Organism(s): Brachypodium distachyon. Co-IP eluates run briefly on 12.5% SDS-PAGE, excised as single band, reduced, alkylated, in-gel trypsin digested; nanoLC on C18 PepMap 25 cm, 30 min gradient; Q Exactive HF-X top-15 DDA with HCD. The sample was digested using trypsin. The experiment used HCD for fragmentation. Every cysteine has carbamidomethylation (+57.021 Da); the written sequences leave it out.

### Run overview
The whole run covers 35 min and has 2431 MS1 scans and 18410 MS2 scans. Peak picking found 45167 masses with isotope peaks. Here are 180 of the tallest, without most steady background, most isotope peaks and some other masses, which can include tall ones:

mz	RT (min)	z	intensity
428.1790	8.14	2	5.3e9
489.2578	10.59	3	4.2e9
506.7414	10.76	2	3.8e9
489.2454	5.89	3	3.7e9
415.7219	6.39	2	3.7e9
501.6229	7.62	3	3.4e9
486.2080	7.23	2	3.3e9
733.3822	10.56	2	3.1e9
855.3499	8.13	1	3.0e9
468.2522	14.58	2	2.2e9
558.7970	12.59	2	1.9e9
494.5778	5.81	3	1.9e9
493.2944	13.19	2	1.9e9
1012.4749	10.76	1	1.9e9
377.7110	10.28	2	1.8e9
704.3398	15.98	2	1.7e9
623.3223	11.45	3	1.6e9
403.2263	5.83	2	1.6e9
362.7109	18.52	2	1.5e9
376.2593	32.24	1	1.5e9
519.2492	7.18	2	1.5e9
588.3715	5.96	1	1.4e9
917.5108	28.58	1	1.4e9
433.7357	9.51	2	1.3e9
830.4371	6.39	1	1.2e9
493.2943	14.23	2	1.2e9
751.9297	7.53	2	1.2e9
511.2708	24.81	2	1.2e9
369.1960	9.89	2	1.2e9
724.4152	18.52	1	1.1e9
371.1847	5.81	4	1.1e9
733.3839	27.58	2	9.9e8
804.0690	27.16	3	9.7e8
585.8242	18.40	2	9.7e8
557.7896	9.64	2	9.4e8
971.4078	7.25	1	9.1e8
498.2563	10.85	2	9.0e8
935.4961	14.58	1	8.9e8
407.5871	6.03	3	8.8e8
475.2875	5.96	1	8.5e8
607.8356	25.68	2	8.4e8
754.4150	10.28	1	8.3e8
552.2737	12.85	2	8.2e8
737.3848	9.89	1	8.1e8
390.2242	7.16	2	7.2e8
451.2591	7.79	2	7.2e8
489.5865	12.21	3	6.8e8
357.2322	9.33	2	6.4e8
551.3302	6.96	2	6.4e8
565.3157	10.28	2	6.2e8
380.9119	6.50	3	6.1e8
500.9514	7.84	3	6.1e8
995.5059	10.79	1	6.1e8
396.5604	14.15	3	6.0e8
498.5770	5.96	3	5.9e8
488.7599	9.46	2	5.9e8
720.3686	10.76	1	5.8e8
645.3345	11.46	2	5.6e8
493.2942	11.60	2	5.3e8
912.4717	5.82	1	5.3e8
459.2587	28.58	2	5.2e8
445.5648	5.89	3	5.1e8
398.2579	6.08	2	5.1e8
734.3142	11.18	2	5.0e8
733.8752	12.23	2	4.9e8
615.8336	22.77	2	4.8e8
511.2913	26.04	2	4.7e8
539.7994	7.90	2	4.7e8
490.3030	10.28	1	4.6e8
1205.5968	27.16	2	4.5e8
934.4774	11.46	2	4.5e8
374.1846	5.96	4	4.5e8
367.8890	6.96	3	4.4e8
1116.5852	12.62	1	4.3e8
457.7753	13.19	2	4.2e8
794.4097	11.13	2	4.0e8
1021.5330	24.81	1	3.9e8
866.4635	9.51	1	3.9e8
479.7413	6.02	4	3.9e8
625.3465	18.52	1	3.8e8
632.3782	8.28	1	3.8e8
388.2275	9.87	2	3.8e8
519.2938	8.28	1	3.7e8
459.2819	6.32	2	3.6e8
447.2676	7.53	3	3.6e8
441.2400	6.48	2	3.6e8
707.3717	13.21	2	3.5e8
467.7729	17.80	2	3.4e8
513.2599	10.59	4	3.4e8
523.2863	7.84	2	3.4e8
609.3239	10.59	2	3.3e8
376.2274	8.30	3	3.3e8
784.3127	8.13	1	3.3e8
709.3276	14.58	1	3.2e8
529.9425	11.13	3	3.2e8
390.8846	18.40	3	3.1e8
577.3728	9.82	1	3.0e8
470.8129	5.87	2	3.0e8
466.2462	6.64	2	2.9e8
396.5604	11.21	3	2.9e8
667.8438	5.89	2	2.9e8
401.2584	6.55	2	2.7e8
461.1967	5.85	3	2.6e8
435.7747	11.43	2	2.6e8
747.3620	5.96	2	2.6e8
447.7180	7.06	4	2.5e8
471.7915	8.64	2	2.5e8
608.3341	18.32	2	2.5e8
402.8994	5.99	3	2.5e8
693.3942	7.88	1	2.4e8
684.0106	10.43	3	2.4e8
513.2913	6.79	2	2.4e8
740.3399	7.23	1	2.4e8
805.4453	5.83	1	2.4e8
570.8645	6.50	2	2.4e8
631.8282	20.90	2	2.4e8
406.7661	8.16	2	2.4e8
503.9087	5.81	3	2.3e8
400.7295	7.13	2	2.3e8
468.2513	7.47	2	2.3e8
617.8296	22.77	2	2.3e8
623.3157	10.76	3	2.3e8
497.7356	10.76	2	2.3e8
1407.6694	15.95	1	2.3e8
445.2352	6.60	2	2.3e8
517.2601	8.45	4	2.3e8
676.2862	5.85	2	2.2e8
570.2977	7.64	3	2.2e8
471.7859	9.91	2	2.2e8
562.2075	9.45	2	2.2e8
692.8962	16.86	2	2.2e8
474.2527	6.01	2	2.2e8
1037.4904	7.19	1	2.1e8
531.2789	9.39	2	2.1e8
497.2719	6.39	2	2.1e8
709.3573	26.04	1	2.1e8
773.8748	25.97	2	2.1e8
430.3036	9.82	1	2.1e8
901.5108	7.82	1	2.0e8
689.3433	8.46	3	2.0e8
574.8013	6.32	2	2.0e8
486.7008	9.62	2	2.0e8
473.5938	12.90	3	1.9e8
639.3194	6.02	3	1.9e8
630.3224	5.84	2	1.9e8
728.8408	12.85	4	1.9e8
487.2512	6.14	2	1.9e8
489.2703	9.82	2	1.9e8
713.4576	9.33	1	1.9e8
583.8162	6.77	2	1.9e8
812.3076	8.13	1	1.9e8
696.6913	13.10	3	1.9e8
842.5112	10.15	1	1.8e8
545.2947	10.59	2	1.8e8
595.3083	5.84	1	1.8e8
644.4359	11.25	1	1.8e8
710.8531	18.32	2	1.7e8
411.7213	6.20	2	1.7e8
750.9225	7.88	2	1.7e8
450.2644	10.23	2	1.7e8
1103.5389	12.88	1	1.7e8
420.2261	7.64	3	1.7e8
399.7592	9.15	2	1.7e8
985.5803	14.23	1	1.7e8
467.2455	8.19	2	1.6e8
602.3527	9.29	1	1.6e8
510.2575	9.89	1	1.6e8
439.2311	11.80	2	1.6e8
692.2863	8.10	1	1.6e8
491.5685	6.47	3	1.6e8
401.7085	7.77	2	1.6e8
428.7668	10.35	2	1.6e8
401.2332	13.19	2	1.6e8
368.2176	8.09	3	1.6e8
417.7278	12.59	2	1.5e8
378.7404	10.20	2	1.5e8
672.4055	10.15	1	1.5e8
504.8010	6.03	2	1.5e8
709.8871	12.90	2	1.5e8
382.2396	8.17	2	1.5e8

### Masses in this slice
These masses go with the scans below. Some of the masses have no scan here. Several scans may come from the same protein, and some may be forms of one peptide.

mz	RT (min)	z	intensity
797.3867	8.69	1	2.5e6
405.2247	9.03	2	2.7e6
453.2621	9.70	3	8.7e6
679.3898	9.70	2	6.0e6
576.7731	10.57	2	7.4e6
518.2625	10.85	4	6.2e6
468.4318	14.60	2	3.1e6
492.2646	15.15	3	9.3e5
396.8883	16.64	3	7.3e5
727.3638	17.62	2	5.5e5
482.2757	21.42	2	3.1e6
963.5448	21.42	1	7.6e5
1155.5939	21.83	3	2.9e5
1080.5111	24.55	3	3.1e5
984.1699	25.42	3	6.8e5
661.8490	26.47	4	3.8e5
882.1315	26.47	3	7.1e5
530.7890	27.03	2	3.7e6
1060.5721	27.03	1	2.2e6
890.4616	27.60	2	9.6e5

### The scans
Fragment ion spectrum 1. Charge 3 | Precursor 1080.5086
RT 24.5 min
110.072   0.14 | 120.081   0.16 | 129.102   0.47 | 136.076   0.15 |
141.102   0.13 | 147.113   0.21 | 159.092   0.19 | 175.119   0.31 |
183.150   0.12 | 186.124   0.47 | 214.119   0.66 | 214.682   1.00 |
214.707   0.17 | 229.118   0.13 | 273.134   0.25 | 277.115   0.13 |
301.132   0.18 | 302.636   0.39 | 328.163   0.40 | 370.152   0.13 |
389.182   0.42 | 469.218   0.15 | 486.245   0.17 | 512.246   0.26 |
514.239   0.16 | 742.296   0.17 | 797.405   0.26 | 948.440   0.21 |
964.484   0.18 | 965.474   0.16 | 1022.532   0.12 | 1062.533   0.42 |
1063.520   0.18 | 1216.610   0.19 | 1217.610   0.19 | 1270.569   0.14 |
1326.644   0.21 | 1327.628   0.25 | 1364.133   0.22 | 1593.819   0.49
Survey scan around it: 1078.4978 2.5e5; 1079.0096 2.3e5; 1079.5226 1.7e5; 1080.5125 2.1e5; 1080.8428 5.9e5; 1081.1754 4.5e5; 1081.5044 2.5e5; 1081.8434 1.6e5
Likeliest peptide: NVNWSVTDSEVNEGDPAVTLELKDDSYSR [strong]
From: glucose-6-phosphate 1-epimerase (BRADI_4g28160v3, A0A2K2CQY1)
Marked peaks: 175.119 -> y1, 512.246 -> y4, 742.296 -> y6, 1326.644 -> y11, 1593.819 -> y14, 797.405 -> y14^2+, 1270.569 -> y23^2+, 214.119 -> b2, 328.163 -> b3, 514.239 -> b4, 965.474 -> y8-18, 186.124 -> a2, 486.245 -> a4, 136.076 -> Y immonium, 159.092 -> W immonium

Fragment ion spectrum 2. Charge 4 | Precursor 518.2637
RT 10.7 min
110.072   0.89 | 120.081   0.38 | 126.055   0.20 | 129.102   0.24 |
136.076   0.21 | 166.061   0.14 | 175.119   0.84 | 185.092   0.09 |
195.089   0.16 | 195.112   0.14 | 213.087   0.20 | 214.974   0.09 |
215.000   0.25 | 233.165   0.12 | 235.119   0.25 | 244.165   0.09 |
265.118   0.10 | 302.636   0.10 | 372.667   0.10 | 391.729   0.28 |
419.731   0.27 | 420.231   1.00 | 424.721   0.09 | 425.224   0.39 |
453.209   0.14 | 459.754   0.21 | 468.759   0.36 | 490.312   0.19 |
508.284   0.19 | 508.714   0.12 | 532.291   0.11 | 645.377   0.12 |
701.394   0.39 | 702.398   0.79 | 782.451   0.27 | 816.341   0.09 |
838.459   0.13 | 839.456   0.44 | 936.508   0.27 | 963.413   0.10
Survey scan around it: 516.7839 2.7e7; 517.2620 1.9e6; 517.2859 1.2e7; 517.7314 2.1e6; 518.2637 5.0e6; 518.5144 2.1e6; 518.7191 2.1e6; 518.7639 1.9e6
Likeliest peptide: IFGREDTQEPDPEGRVPK [weak]
From: Thylakoid lumenal 29 kDa protein, chloroplastic (LOC100831503, I1J1F2), if the peptide is right
Marked peaks: 244.165 -> y2, 782.451 -> y7, 391.729 -> y7^2+, 129.102 -> y1-18, 233.165 -> a2, 120.081 -> F immonium

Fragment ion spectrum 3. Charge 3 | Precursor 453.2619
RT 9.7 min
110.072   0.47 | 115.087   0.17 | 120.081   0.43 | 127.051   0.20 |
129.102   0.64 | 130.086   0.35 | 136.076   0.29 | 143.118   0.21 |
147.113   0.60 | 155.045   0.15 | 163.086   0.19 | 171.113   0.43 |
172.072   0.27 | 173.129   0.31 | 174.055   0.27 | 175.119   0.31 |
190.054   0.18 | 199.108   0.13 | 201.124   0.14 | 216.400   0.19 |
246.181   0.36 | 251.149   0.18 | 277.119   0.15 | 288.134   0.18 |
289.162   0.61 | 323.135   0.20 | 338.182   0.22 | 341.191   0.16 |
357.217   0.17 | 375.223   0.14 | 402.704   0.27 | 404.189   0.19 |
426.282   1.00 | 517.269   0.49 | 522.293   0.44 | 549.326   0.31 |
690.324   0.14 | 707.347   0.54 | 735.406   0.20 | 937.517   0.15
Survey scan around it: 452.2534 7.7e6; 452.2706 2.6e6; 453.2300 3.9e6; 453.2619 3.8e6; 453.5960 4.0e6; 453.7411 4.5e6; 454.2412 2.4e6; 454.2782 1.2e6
Likeliest peptide: VALHSTSLSTTLK [strong]
From: glucose-6-phosphate 1-epimerase (BRADI_4g28160v3, A0A2K2CQY1)
Marked peaks: 147.113 -> y1, 549.326 -> y5, 375.223 -> y7^2+, 937.517 -> y9, 171.113 -> b2, 129.102 -> y1-18, 130.086 -> y1-17, 143.118 -> a2, 338.182 -> LHS internal, 110.072 -> H immonium

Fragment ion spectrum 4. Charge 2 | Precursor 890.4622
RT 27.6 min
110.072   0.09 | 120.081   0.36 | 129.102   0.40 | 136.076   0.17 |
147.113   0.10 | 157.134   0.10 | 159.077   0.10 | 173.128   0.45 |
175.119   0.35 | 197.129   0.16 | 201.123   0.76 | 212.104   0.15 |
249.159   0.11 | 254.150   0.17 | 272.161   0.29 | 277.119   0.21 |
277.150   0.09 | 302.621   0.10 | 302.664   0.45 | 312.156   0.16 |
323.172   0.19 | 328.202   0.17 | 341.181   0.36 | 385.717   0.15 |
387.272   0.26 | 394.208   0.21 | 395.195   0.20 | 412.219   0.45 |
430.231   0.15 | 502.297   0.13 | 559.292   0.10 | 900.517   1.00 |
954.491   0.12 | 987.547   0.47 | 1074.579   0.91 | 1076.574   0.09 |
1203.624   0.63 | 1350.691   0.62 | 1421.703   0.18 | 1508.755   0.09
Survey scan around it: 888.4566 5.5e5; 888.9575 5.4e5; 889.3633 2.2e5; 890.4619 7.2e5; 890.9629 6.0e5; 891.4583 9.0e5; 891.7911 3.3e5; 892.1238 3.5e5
Likeliest peptide: SLASAFESSPTSLDVLR [very strong]
From: Galactokinase (LOC100824538, I1GL87)
Marked peaks: 175.119 -> y1, 387.272 -> y3, 502.297 -> y4, 900.517 -> y8, 987.547 -> y9, 1074.579 -> y10, 1203.624 -> y11, 1350.691 -> y12, 1508.755 -> y14, 201.123 -> b2, 272.161 -> b3, 430.231 -> b5, 254.150 -> b3-18, 341.181 -> b4-18, 412.219 -> b5-18, 559.292 -> b6-18, 173.128 -> a2, 159.077 -> AS internal, 277.119 -> FE internal, 120.081 -> F immonium

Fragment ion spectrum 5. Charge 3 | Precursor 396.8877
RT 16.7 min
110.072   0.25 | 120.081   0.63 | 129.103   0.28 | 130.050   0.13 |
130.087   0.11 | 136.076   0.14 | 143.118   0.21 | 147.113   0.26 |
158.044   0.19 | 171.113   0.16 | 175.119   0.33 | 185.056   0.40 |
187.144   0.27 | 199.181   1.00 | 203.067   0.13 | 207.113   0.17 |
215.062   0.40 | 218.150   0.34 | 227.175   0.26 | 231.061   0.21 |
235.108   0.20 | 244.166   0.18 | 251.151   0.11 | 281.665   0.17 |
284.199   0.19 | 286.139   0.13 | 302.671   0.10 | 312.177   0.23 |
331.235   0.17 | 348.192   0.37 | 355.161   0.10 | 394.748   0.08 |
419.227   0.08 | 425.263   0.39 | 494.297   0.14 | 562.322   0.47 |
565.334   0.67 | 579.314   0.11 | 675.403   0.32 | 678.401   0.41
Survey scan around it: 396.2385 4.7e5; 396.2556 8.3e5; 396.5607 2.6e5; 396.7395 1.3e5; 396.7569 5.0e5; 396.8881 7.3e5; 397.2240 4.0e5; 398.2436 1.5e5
Likeliest peptide: unassigned

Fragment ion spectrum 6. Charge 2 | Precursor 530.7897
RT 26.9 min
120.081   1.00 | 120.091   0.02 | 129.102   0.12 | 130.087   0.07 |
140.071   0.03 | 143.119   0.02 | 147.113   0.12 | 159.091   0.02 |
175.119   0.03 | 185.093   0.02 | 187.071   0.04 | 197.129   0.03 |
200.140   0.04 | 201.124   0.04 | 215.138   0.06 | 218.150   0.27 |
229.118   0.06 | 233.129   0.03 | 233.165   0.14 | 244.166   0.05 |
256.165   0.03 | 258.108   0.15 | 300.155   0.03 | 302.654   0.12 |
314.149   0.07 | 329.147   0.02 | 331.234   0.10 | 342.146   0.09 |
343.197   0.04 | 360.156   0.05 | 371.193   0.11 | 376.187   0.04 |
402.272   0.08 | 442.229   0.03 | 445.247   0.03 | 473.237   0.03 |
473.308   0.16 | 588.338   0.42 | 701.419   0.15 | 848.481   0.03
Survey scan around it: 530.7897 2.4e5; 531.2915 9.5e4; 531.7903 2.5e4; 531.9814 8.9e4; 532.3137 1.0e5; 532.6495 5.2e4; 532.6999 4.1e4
Likeliest peptide: [-17.0265]-QTFLDAAIAK [very strong]
From: Thylakoid lumenal 29 kDa protein, chloroplastic (LOC100831503, I1J1F2)
Marked peaks: 147.113 -> y1, 218.150 -> y2, 331.234 -> y3, 402.272 -> y4, 473.308 -> y5, 588.338 -> y6, 701.419 -> y7, 848.481 -> y8, 360.156 -> b3, 473.237 -> b4, 129.102 -> y1-18, 130.087 -> y1-17, 200.140 -> y2-18, 201.124 -> y2-17, 342.146 -> b3-18, 185.093 -> a2, 445.247 -> a4, 187.071 -> DA internal, 229.118 -> LD internal, 256.165 -> AAI internal, 258.108 -> DAA internal, 300.155 -> LDA internal, 371.193 -> LDAA internal, 376.187 -> FLD internal, 120.081 -> F immonium

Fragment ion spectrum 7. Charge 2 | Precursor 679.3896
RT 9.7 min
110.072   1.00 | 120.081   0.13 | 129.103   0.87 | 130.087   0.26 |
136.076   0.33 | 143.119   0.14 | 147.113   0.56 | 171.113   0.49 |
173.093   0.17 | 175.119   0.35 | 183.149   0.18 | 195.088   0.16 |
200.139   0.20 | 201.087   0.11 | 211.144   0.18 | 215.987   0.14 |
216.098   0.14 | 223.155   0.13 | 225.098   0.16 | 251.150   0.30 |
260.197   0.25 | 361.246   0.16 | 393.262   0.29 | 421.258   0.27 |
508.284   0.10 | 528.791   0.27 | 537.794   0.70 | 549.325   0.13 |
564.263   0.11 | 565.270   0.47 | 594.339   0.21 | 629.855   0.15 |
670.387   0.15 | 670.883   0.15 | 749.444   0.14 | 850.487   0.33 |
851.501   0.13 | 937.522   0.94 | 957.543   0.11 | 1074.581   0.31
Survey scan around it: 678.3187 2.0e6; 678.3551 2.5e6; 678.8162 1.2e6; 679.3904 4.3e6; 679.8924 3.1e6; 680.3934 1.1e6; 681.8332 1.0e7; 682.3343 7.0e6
Same neutral mass as scan 3, in a different charge state and at about the same time. Shared peaks include that scan's b2, y1, y5 and y9.
Likeliest peptide: VALHSTSLSTTLK [very strong]
From: glucose-6-phosphate 1-epimerase (BRADI_4g28160v3, A0A2K2CQY1)
Marked peaks: 147.113 -> y1, 260.197 -> y2, 361.246 -> y3, 549.325 -> y5, 749.444 -> y7, 850.487 -> y8, 937.522 -> y9, 1074.581 -> y10, 537.794 -> y10^2+, 594.339 -> y11^2+, 629.855 -> y12^2+, 171.113 -> b2, 421.258 -> b4, 508.284 -> b5, 129.103 -> y1-18, 130.087 -> y1-17, 528.791 -> y10-18^2+, 143.119 -> a2, 393.262 -> a4, 670.387 -> precursor-18^2+, 223.155 -> LH-28 internal, 225.098 -> HS internal, 251.150 -> LH internal, 110.072 -> H immonium, 670.883 -> precursor-18^2+ 13C

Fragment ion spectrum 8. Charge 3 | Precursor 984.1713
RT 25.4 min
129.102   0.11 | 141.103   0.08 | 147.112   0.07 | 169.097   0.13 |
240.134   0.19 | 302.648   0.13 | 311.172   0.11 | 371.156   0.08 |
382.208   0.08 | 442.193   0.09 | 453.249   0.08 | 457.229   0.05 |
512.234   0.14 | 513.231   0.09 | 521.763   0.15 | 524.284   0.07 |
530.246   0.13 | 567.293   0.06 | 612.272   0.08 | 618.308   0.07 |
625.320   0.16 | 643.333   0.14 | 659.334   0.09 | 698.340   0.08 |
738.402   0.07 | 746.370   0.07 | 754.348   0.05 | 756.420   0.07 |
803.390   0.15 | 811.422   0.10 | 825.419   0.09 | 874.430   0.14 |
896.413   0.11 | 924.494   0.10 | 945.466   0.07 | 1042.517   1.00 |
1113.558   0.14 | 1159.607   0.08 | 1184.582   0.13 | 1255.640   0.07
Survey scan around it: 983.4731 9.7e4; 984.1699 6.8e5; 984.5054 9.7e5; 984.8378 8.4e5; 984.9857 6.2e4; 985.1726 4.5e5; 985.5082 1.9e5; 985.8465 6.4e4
Likeliest peptide: SVDDLILSVGSGGGGAPAAAAAAPAAGGAAAAEEK [strong]
From: 60S acidic ribosomal protein P1 (LOC100839013, I1I0I0)
Marked peaks: 147.112 -> y1, 618.308 -> y6, 746.370 -> y8, 803.390 -> y9, 874.430 -> y10, 945.466 -> y11, 1042.517 -> y12, 521.763 -> y12^2+, 1113.558 -> y13, 1184.582 -> y14, 1255.640 -> y15, 530.246 -> b5, 643.333 -> b6, 756.420 -> b7, 129.102 -> y1-18, 169.097 -> b2-18, 512.234 -> b5-18, 625.320 -> b6-18, 738.402 -> b7-18, 924.494 -> b9-18, 240.134 -> APA internal, 311.172 -> APAA internal, 382.208 -> PAAAA internal, 453.249 -> PAAAAA internal, 457.229 -> DDLI internal

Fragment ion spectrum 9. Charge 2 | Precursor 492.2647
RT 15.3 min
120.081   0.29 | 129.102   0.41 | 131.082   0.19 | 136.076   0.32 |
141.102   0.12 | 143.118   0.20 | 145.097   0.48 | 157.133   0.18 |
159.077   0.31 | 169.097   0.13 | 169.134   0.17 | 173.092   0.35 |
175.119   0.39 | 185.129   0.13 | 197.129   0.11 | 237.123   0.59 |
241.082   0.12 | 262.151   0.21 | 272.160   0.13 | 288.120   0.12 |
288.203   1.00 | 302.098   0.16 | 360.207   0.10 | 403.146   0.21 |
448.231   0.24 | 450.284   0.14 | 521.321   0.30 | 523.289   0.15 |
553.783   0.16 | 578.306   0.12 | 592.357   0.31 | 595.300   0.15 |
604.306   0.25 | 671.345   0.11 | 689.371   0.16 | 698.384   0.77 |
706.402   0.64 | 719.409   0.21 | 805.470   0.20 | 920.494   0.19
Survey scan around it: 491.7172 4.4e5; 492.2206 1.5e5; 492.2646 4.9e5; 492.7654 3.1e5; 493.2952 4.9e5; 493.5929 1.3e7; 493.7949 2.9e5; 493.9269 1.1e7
Likeliest peptide: unidentified

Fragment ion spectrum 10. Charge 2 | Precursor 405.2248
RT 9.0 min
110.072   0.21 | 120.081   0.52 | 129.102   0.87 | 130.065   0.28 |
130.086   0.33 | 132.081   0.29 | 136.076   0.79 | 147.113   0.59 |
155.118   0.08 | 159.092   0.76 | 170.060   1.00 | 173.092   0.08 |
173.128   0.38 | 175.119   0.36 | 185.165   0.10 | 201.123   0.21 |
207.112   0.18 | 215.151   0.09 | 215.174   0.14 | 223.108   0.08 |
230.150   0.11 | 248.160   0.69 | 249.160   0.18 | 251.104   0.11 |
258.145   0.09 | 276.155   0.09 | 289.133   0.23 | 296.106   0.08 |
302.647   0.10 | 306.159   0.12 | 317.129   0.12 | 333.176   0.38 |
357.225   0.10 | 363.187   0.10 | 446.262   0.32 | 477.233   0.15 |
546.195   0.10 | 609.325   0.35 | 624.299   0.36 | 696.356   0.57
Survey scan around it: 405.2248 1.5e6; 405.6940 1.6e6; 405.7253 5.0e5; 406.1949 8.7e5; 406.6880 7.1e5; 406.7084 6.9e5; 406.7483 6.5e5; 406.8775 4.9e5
Likeliest peptide: LSYLGQ[+0.9840]K [very strong]
From: Thylakoid lumenal 29 kDa protein, chloroplastic (LOC100831503, I1J1F2)
Marked peaks: 147.113 -> y1, 276.155 -> y2, 333.176 -> y3, 446.262 -> y4, 609.325 -> y5, 696.356 -> y6, 201.123 -> b2, 129.102 -> y1-18, 130.086 -> y1-17, 258.145 -> y2-18, 173.128 -> a2, 136.076 -> Y immonium

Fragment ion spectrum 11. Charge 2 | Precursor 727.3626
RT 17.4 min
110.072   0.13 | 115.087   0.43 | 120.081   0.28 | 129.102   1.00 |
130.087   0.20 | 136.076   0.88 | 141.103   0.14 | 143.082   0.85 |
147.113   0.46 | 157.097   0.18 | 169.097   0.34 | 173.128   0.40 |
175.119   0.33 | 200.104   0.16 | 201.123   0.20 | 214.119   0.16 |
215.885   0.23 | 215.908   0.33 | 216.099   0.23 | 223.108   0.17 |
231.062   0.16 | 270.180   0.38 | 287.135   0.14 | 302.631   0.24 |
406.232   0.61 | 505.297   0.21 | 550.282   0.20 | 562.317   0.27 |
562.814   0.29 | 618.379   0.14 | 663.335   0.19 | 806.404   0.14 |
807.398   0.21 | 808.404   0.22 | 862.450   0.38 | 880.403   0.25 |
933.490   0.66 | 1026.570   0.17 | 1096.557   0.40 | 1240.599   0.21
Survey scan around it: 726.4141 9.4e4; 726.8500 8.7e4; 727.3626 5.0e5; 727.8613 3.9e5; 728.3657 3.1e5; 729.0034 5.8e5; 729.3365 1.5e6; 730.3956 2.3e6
Likeliest peptide: AAAGSYADELVSTAK [very strong]
From: Fructose-bisphosphate aldolase (LOC100834905, I1HBE9)
Marked peaks: 147.113 -> y1, 406.232 -> y4, 505.297 -> y5, 618.379 -> y6, 862.450 -> y8, 933.490 -> y9, 1096.557 -> y10, 1240.599 -> y12, 143.082 -> b2, 214.119 -> b3, 129.102 -> y1-18, 130.087 -> y1-17, 201.123 -> y2-17, 115.087 -> a2, 200.104 -> AAG internal, 216.099 -> AGS internal, 287.135 -> AAGS internal, 136.076 -> Y immonium

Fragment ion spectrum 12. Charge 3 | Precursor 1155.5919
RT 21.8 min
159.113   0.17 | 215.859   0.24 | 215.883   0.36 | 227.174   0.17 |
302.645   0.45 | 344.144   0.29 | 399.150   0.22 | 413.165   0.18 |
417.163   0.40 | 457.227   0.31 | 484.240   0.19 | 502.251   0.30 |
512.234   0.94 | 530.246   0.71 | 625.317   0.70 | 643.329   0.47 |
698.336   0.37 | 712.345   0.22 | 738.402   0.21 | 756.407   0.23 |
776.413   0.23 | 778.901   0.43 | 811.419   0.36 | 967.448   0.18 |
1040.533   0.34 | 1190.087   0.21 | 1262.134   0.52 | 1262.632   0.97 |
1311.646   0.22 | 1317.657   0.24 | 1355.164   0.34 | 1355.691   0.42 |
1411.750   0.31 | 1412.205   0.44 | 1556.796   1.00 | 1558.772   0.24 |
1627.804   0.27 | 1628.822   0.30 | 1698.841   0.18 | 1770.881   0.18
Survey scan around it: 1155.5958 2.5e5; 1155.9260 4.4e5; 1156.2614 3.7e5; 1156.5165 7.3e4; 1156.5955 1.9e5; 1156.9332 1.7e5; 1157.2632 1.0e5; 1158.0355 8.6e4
Against scan 8, the neutral mass is about 514.26 Da heavier. Shared peaks include scan 8's b5, b6 and b7. Shifted by that mass, divided by the ion's charge: that scan's y9 to 1317.657 (y13 here), y12 to 1556.796 (y16 here), y12^2+ to 778.901 (y16^2+ here), y13 to 1627.804 (y17 here), y14 to 1698.841 (y18 here).
Likeliest peptide: SVDDLILSVGSGGGGAPAAAAAAPAAGGAAAAEEKKEEK [strong]
From: 60S acidic ribosomal protein P1 (LOC100839013, I1I0I0)
Marked peaks: 1317.657 -> y13, 1556.796 -> y16, 778.901 -> y16^2+, 1627.804 -> y17, 1698.841 -> y18, 1040.533 -> y23^2+, 1190.087 -> y28^2+, 1262.134 -> y30^2+, 1311.646 -> y31^2+, 1355.164 -> y32^2+, 417.163 -> b4, 530.246 -> b5, 643.329 -> b6, 756.407 -> b7, 399.150 -> b4-18, 512.234 -> b5-18, 625.317 -> b6-18, 738.402 -> b7-18, 159.113 -> a2, 502.251 -> a5, 227.174 -> LI internal, 344.144 -> DDL internal, 457.227 -> DDLI internal, 1262.632 -> y30^2+ 13C

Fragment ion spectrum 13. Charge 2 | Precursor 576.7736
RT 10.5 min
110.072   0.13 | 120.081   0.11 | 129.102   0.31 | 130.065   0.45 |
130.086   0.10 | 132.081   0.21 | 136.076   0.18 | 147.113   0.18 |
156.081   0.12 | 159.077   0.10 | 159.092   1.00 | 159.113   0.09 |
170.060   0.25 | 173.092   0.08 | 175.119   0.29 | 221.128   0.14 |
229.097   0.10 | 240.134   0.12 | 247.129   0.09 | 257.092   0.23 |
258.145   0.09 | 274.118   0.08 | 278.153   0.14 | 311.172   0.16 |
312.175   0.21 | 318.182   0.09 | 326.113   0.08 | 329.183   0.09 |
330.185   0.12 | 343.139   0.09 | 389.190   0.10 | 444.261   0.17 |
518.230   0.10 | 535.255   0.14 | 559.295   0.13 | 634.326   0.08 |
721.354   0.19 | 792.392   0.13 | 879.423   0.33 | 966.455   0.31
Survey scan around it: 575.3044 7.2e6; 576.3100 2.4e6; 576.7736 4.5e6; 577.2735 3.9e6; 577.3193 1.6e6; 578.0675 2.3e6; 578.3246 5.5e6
Likeliest peptide: WSSASVQEMK [very strong]
From: Thylakoid lumenal 29 kDa protein, chloroplastic (LOC100831503, I1J1F2)
Marked peaks: 147.113 -> y1, 278.153 -> y2, 535.255 -> y4, 634.326 -> y5, 721.354 -> y6, 792.392 -> y7, 879.423 -> y8, 966.455 -> y9, 274.118 -> b2, 129.102 -> y1-18, 130.086 -> y1-17, 389.190 -> y3-18, 518.230 -> y4-17, 343.139 -> b3-18, 159.077 -> SA internal, 240.134 -> ASV-18 internal, 258.145 -> ASV internal, 159.092 -> W immonium

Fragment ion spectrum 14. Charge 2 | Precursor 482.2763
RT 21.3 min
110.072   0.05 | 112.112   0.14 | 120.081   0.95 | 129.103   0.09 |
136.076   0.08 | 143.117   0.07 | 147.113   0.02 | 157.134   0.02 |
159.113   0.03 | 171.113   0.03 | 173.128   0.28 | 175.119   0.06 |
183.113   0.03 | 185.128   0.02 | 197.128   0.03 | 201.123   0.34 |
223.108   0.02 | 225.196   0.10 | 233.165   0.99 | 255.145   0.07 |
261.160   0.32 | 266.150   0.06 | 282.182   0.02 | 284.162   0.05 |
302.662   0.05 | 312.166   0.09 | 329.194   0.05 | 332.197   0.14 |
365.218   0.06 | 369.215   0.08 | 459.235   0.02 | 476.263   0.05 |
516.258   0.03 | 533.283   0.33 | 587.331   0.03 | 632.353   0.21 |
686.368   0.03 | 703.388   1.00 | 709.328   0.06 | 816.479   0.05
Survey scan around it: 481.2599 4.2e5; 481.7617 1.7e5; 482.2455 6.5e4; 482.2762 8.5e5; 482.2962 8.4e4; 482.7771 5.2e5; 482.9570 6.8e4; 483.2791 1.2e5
Likeliest peptide: FIAVGFGPR [very strong]
From: Thylakoid lumenal 29 kDa protein, chloroplastic (LOC100831503, I1J1F2)
Marked peaks: 175.119 -> y1, 329.194 -> y3, 476.263 -> y4, 533.283 -> y5, 632.353 -> y6, 703.388 -> y7, 816.479 -> y8, 261.160 -> b2, 332.197 -> b3, 255.145 -> y2-17, 312.166 -> y3-17, 459.235 -> y4-17, 516.258 -> y5-17, 686.368 -> y7-17, 233.165 -> a2, 143.117 -> AV-28 internal, 157.134 -> IA-28 internal, 171.113 -> AV internal, 185.128 -> IA internal, 120.081 -> F immonium

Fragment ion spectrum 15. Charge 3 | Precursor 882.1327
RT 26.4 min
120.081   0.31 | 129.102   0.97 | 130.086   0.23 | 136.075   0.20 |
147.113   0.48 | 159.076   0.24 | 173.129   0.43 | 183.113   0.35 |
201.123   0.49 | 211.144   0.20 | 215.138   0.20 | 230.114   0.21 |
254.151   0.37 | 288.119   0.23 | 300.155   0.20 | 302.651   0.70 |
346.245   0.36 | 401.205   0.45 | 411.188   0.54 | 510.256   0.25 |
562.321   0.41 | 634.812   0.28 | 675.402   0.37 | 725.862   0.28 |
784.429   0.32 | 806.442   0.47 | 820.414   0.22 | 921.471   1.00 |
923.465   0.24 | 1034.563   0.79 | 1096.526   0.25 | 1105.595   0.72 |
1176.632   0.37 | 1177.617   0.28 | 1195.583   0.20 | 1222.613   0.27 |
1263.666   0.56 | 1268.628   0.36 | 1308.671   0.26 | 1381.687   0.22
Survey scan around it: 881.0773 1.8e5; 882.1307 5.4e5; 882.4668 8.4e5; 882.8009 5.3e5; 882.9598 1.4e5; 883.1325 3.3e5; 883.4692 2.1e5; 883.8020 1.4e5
Likeliest peptide: LSAEINRPENSGLSAALDMLTDAKK [very strong]
From: Thylakoid lumenal 29 kDa protein, chloroplastic (LOC100831503, I1J1F2)
Marked peaks: 147.113 -> y1, 346.245 -> y3, 562.321 -> y5, 675.402 -> y6, 806.442 -> y7, 921.471 -> y8, 1034.563 -> y9, 1105.595 -> y10, 1176.632 -> y11, 1263.666 -> y12, 1222.613 -> y23^2+, 201.123 -> b2, 401.205 -> b4, 784.429 -> b7, 1268.628 -> b12, 634.812 -> b12^2+, 1381.687 -> b13, 129.102 -> y1-18, 130.086 -> y1-17, 183.113 -> b2-18, 254.151 -> b3-18, 725.862 -> b14-18^2+, 173.129 -> a2, 159.076 -> SA internal, 215.138 -> LT internal, 230.114 -> SAA internal, 288.119 -> SAE internal, 300.155 -> ALD internal

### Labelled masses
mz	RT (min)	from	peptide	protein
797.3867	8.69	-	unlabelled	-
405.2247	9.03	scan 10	LSYLGQ[+0.9840]K	Thylakoid lumenal 29 kDa protein, chloroplastic (I1J1F2)
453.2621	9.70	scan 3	VALHSTSLSTTLK	glucose-6-phosphate 1-epimerase (A0A2K2CQY1)
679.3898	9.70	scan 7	VALHSTSLSTTLK	glucose-6-phosphate 1-epimerase (A0A2K2CQY1)
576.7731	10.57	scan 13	WSSASVQEMK	Thylakoid lumenal 29 kDa protein, chloroplastic (I1J1F2)
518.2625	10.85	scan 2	IFGREDTQEPDPEGRVPK (uncertain)	Thylakoid lumenal 29 kDa protein, chloroplastic (I1J1F2), if the peptide is right
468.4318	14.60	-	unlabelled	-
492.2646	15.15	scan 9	unlabelled	-
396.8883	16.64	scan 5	unlabelled	-
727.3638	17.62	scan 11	AAAGSYADELVSTAK	Fructose-bisphosphate aldolase (I1HBE9)
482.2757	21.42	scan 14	FIAVGFGPR	Thylakoid lumenal 29 kDa protein, chloroplastic (I1J1F2)
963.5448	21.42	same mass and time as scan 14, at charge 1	FIAVGFGPR	Thylakoid lumenal 29 kDa protein, chloroplastic (I1J1F2)
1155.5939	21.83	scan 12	SVDDLILSVGSGGGGAPAAAAAAPAAGGAAAAEEKKEEK	60S acidic ribosomal protein P1 (I1I0I0)
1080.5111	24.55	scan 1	NVNWSVTDSEVNEGDPAVTLELKDDSYSR	glucose-6-phosphate 1-epimerase (A0A2K2CQY1)
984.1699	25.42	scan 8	SVDDLILSVGSGGGGAPAAAAAAPAAGGAAAAEEK	60S acidic ribosomal protein P1 (I1I0I0)
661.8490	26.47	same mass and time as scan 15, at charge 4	LSAEINRPENSGLSAALDMLTDAKK	Thylakoid lumenal 29 kDa protein, chloroplastic (I1J1F2)
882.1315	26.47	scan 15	LSAEINRPENSGLSAALDMLTDAKK	Thylakoid lumenal 29 kDa protein, chloroplastic (I1J1F2)
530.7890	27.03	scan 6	[-17.0265]-QTFLDAAIAK	Thylakoid lumenal 29 kDa protein, chloroplastic (I1J1F2)
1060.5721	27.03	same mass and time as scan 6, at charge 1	[-17.0265]-QTFLDAAIAK	Thylakoid lumenal 29 kDa protein, chloroplastic (I1J1F2)
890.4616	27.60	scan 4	SLASAFESSPTSLDVLR	Galactokinase (I1GL87)

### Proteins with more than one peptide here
- Scans 1, 3 and 7: 2 peptides of glucose-6-phosphate 1-epimerase (BRADI_4g28160v3, A0A2K2CQY1). These scans cover residues 176-204 and 217-229 of its 366 residues.
- Scans 6, 10, 13, 14 and 15: 5 peptides of Thylakoid lumenal 29 kDa protein, chloroplastic (LOC100831503, I1J1F2). These scans cover residues 159-183, 210-219, 264-273, 276-284 and 340-346 of its 366 residues. Scan 2 may belong here too.
- Scans 8 and 12: 2 peptides of 60S acidic ribosomal protein P1 (LOC100839013, I1I0I0). These scans cover residues 54-92 of its 110 residues.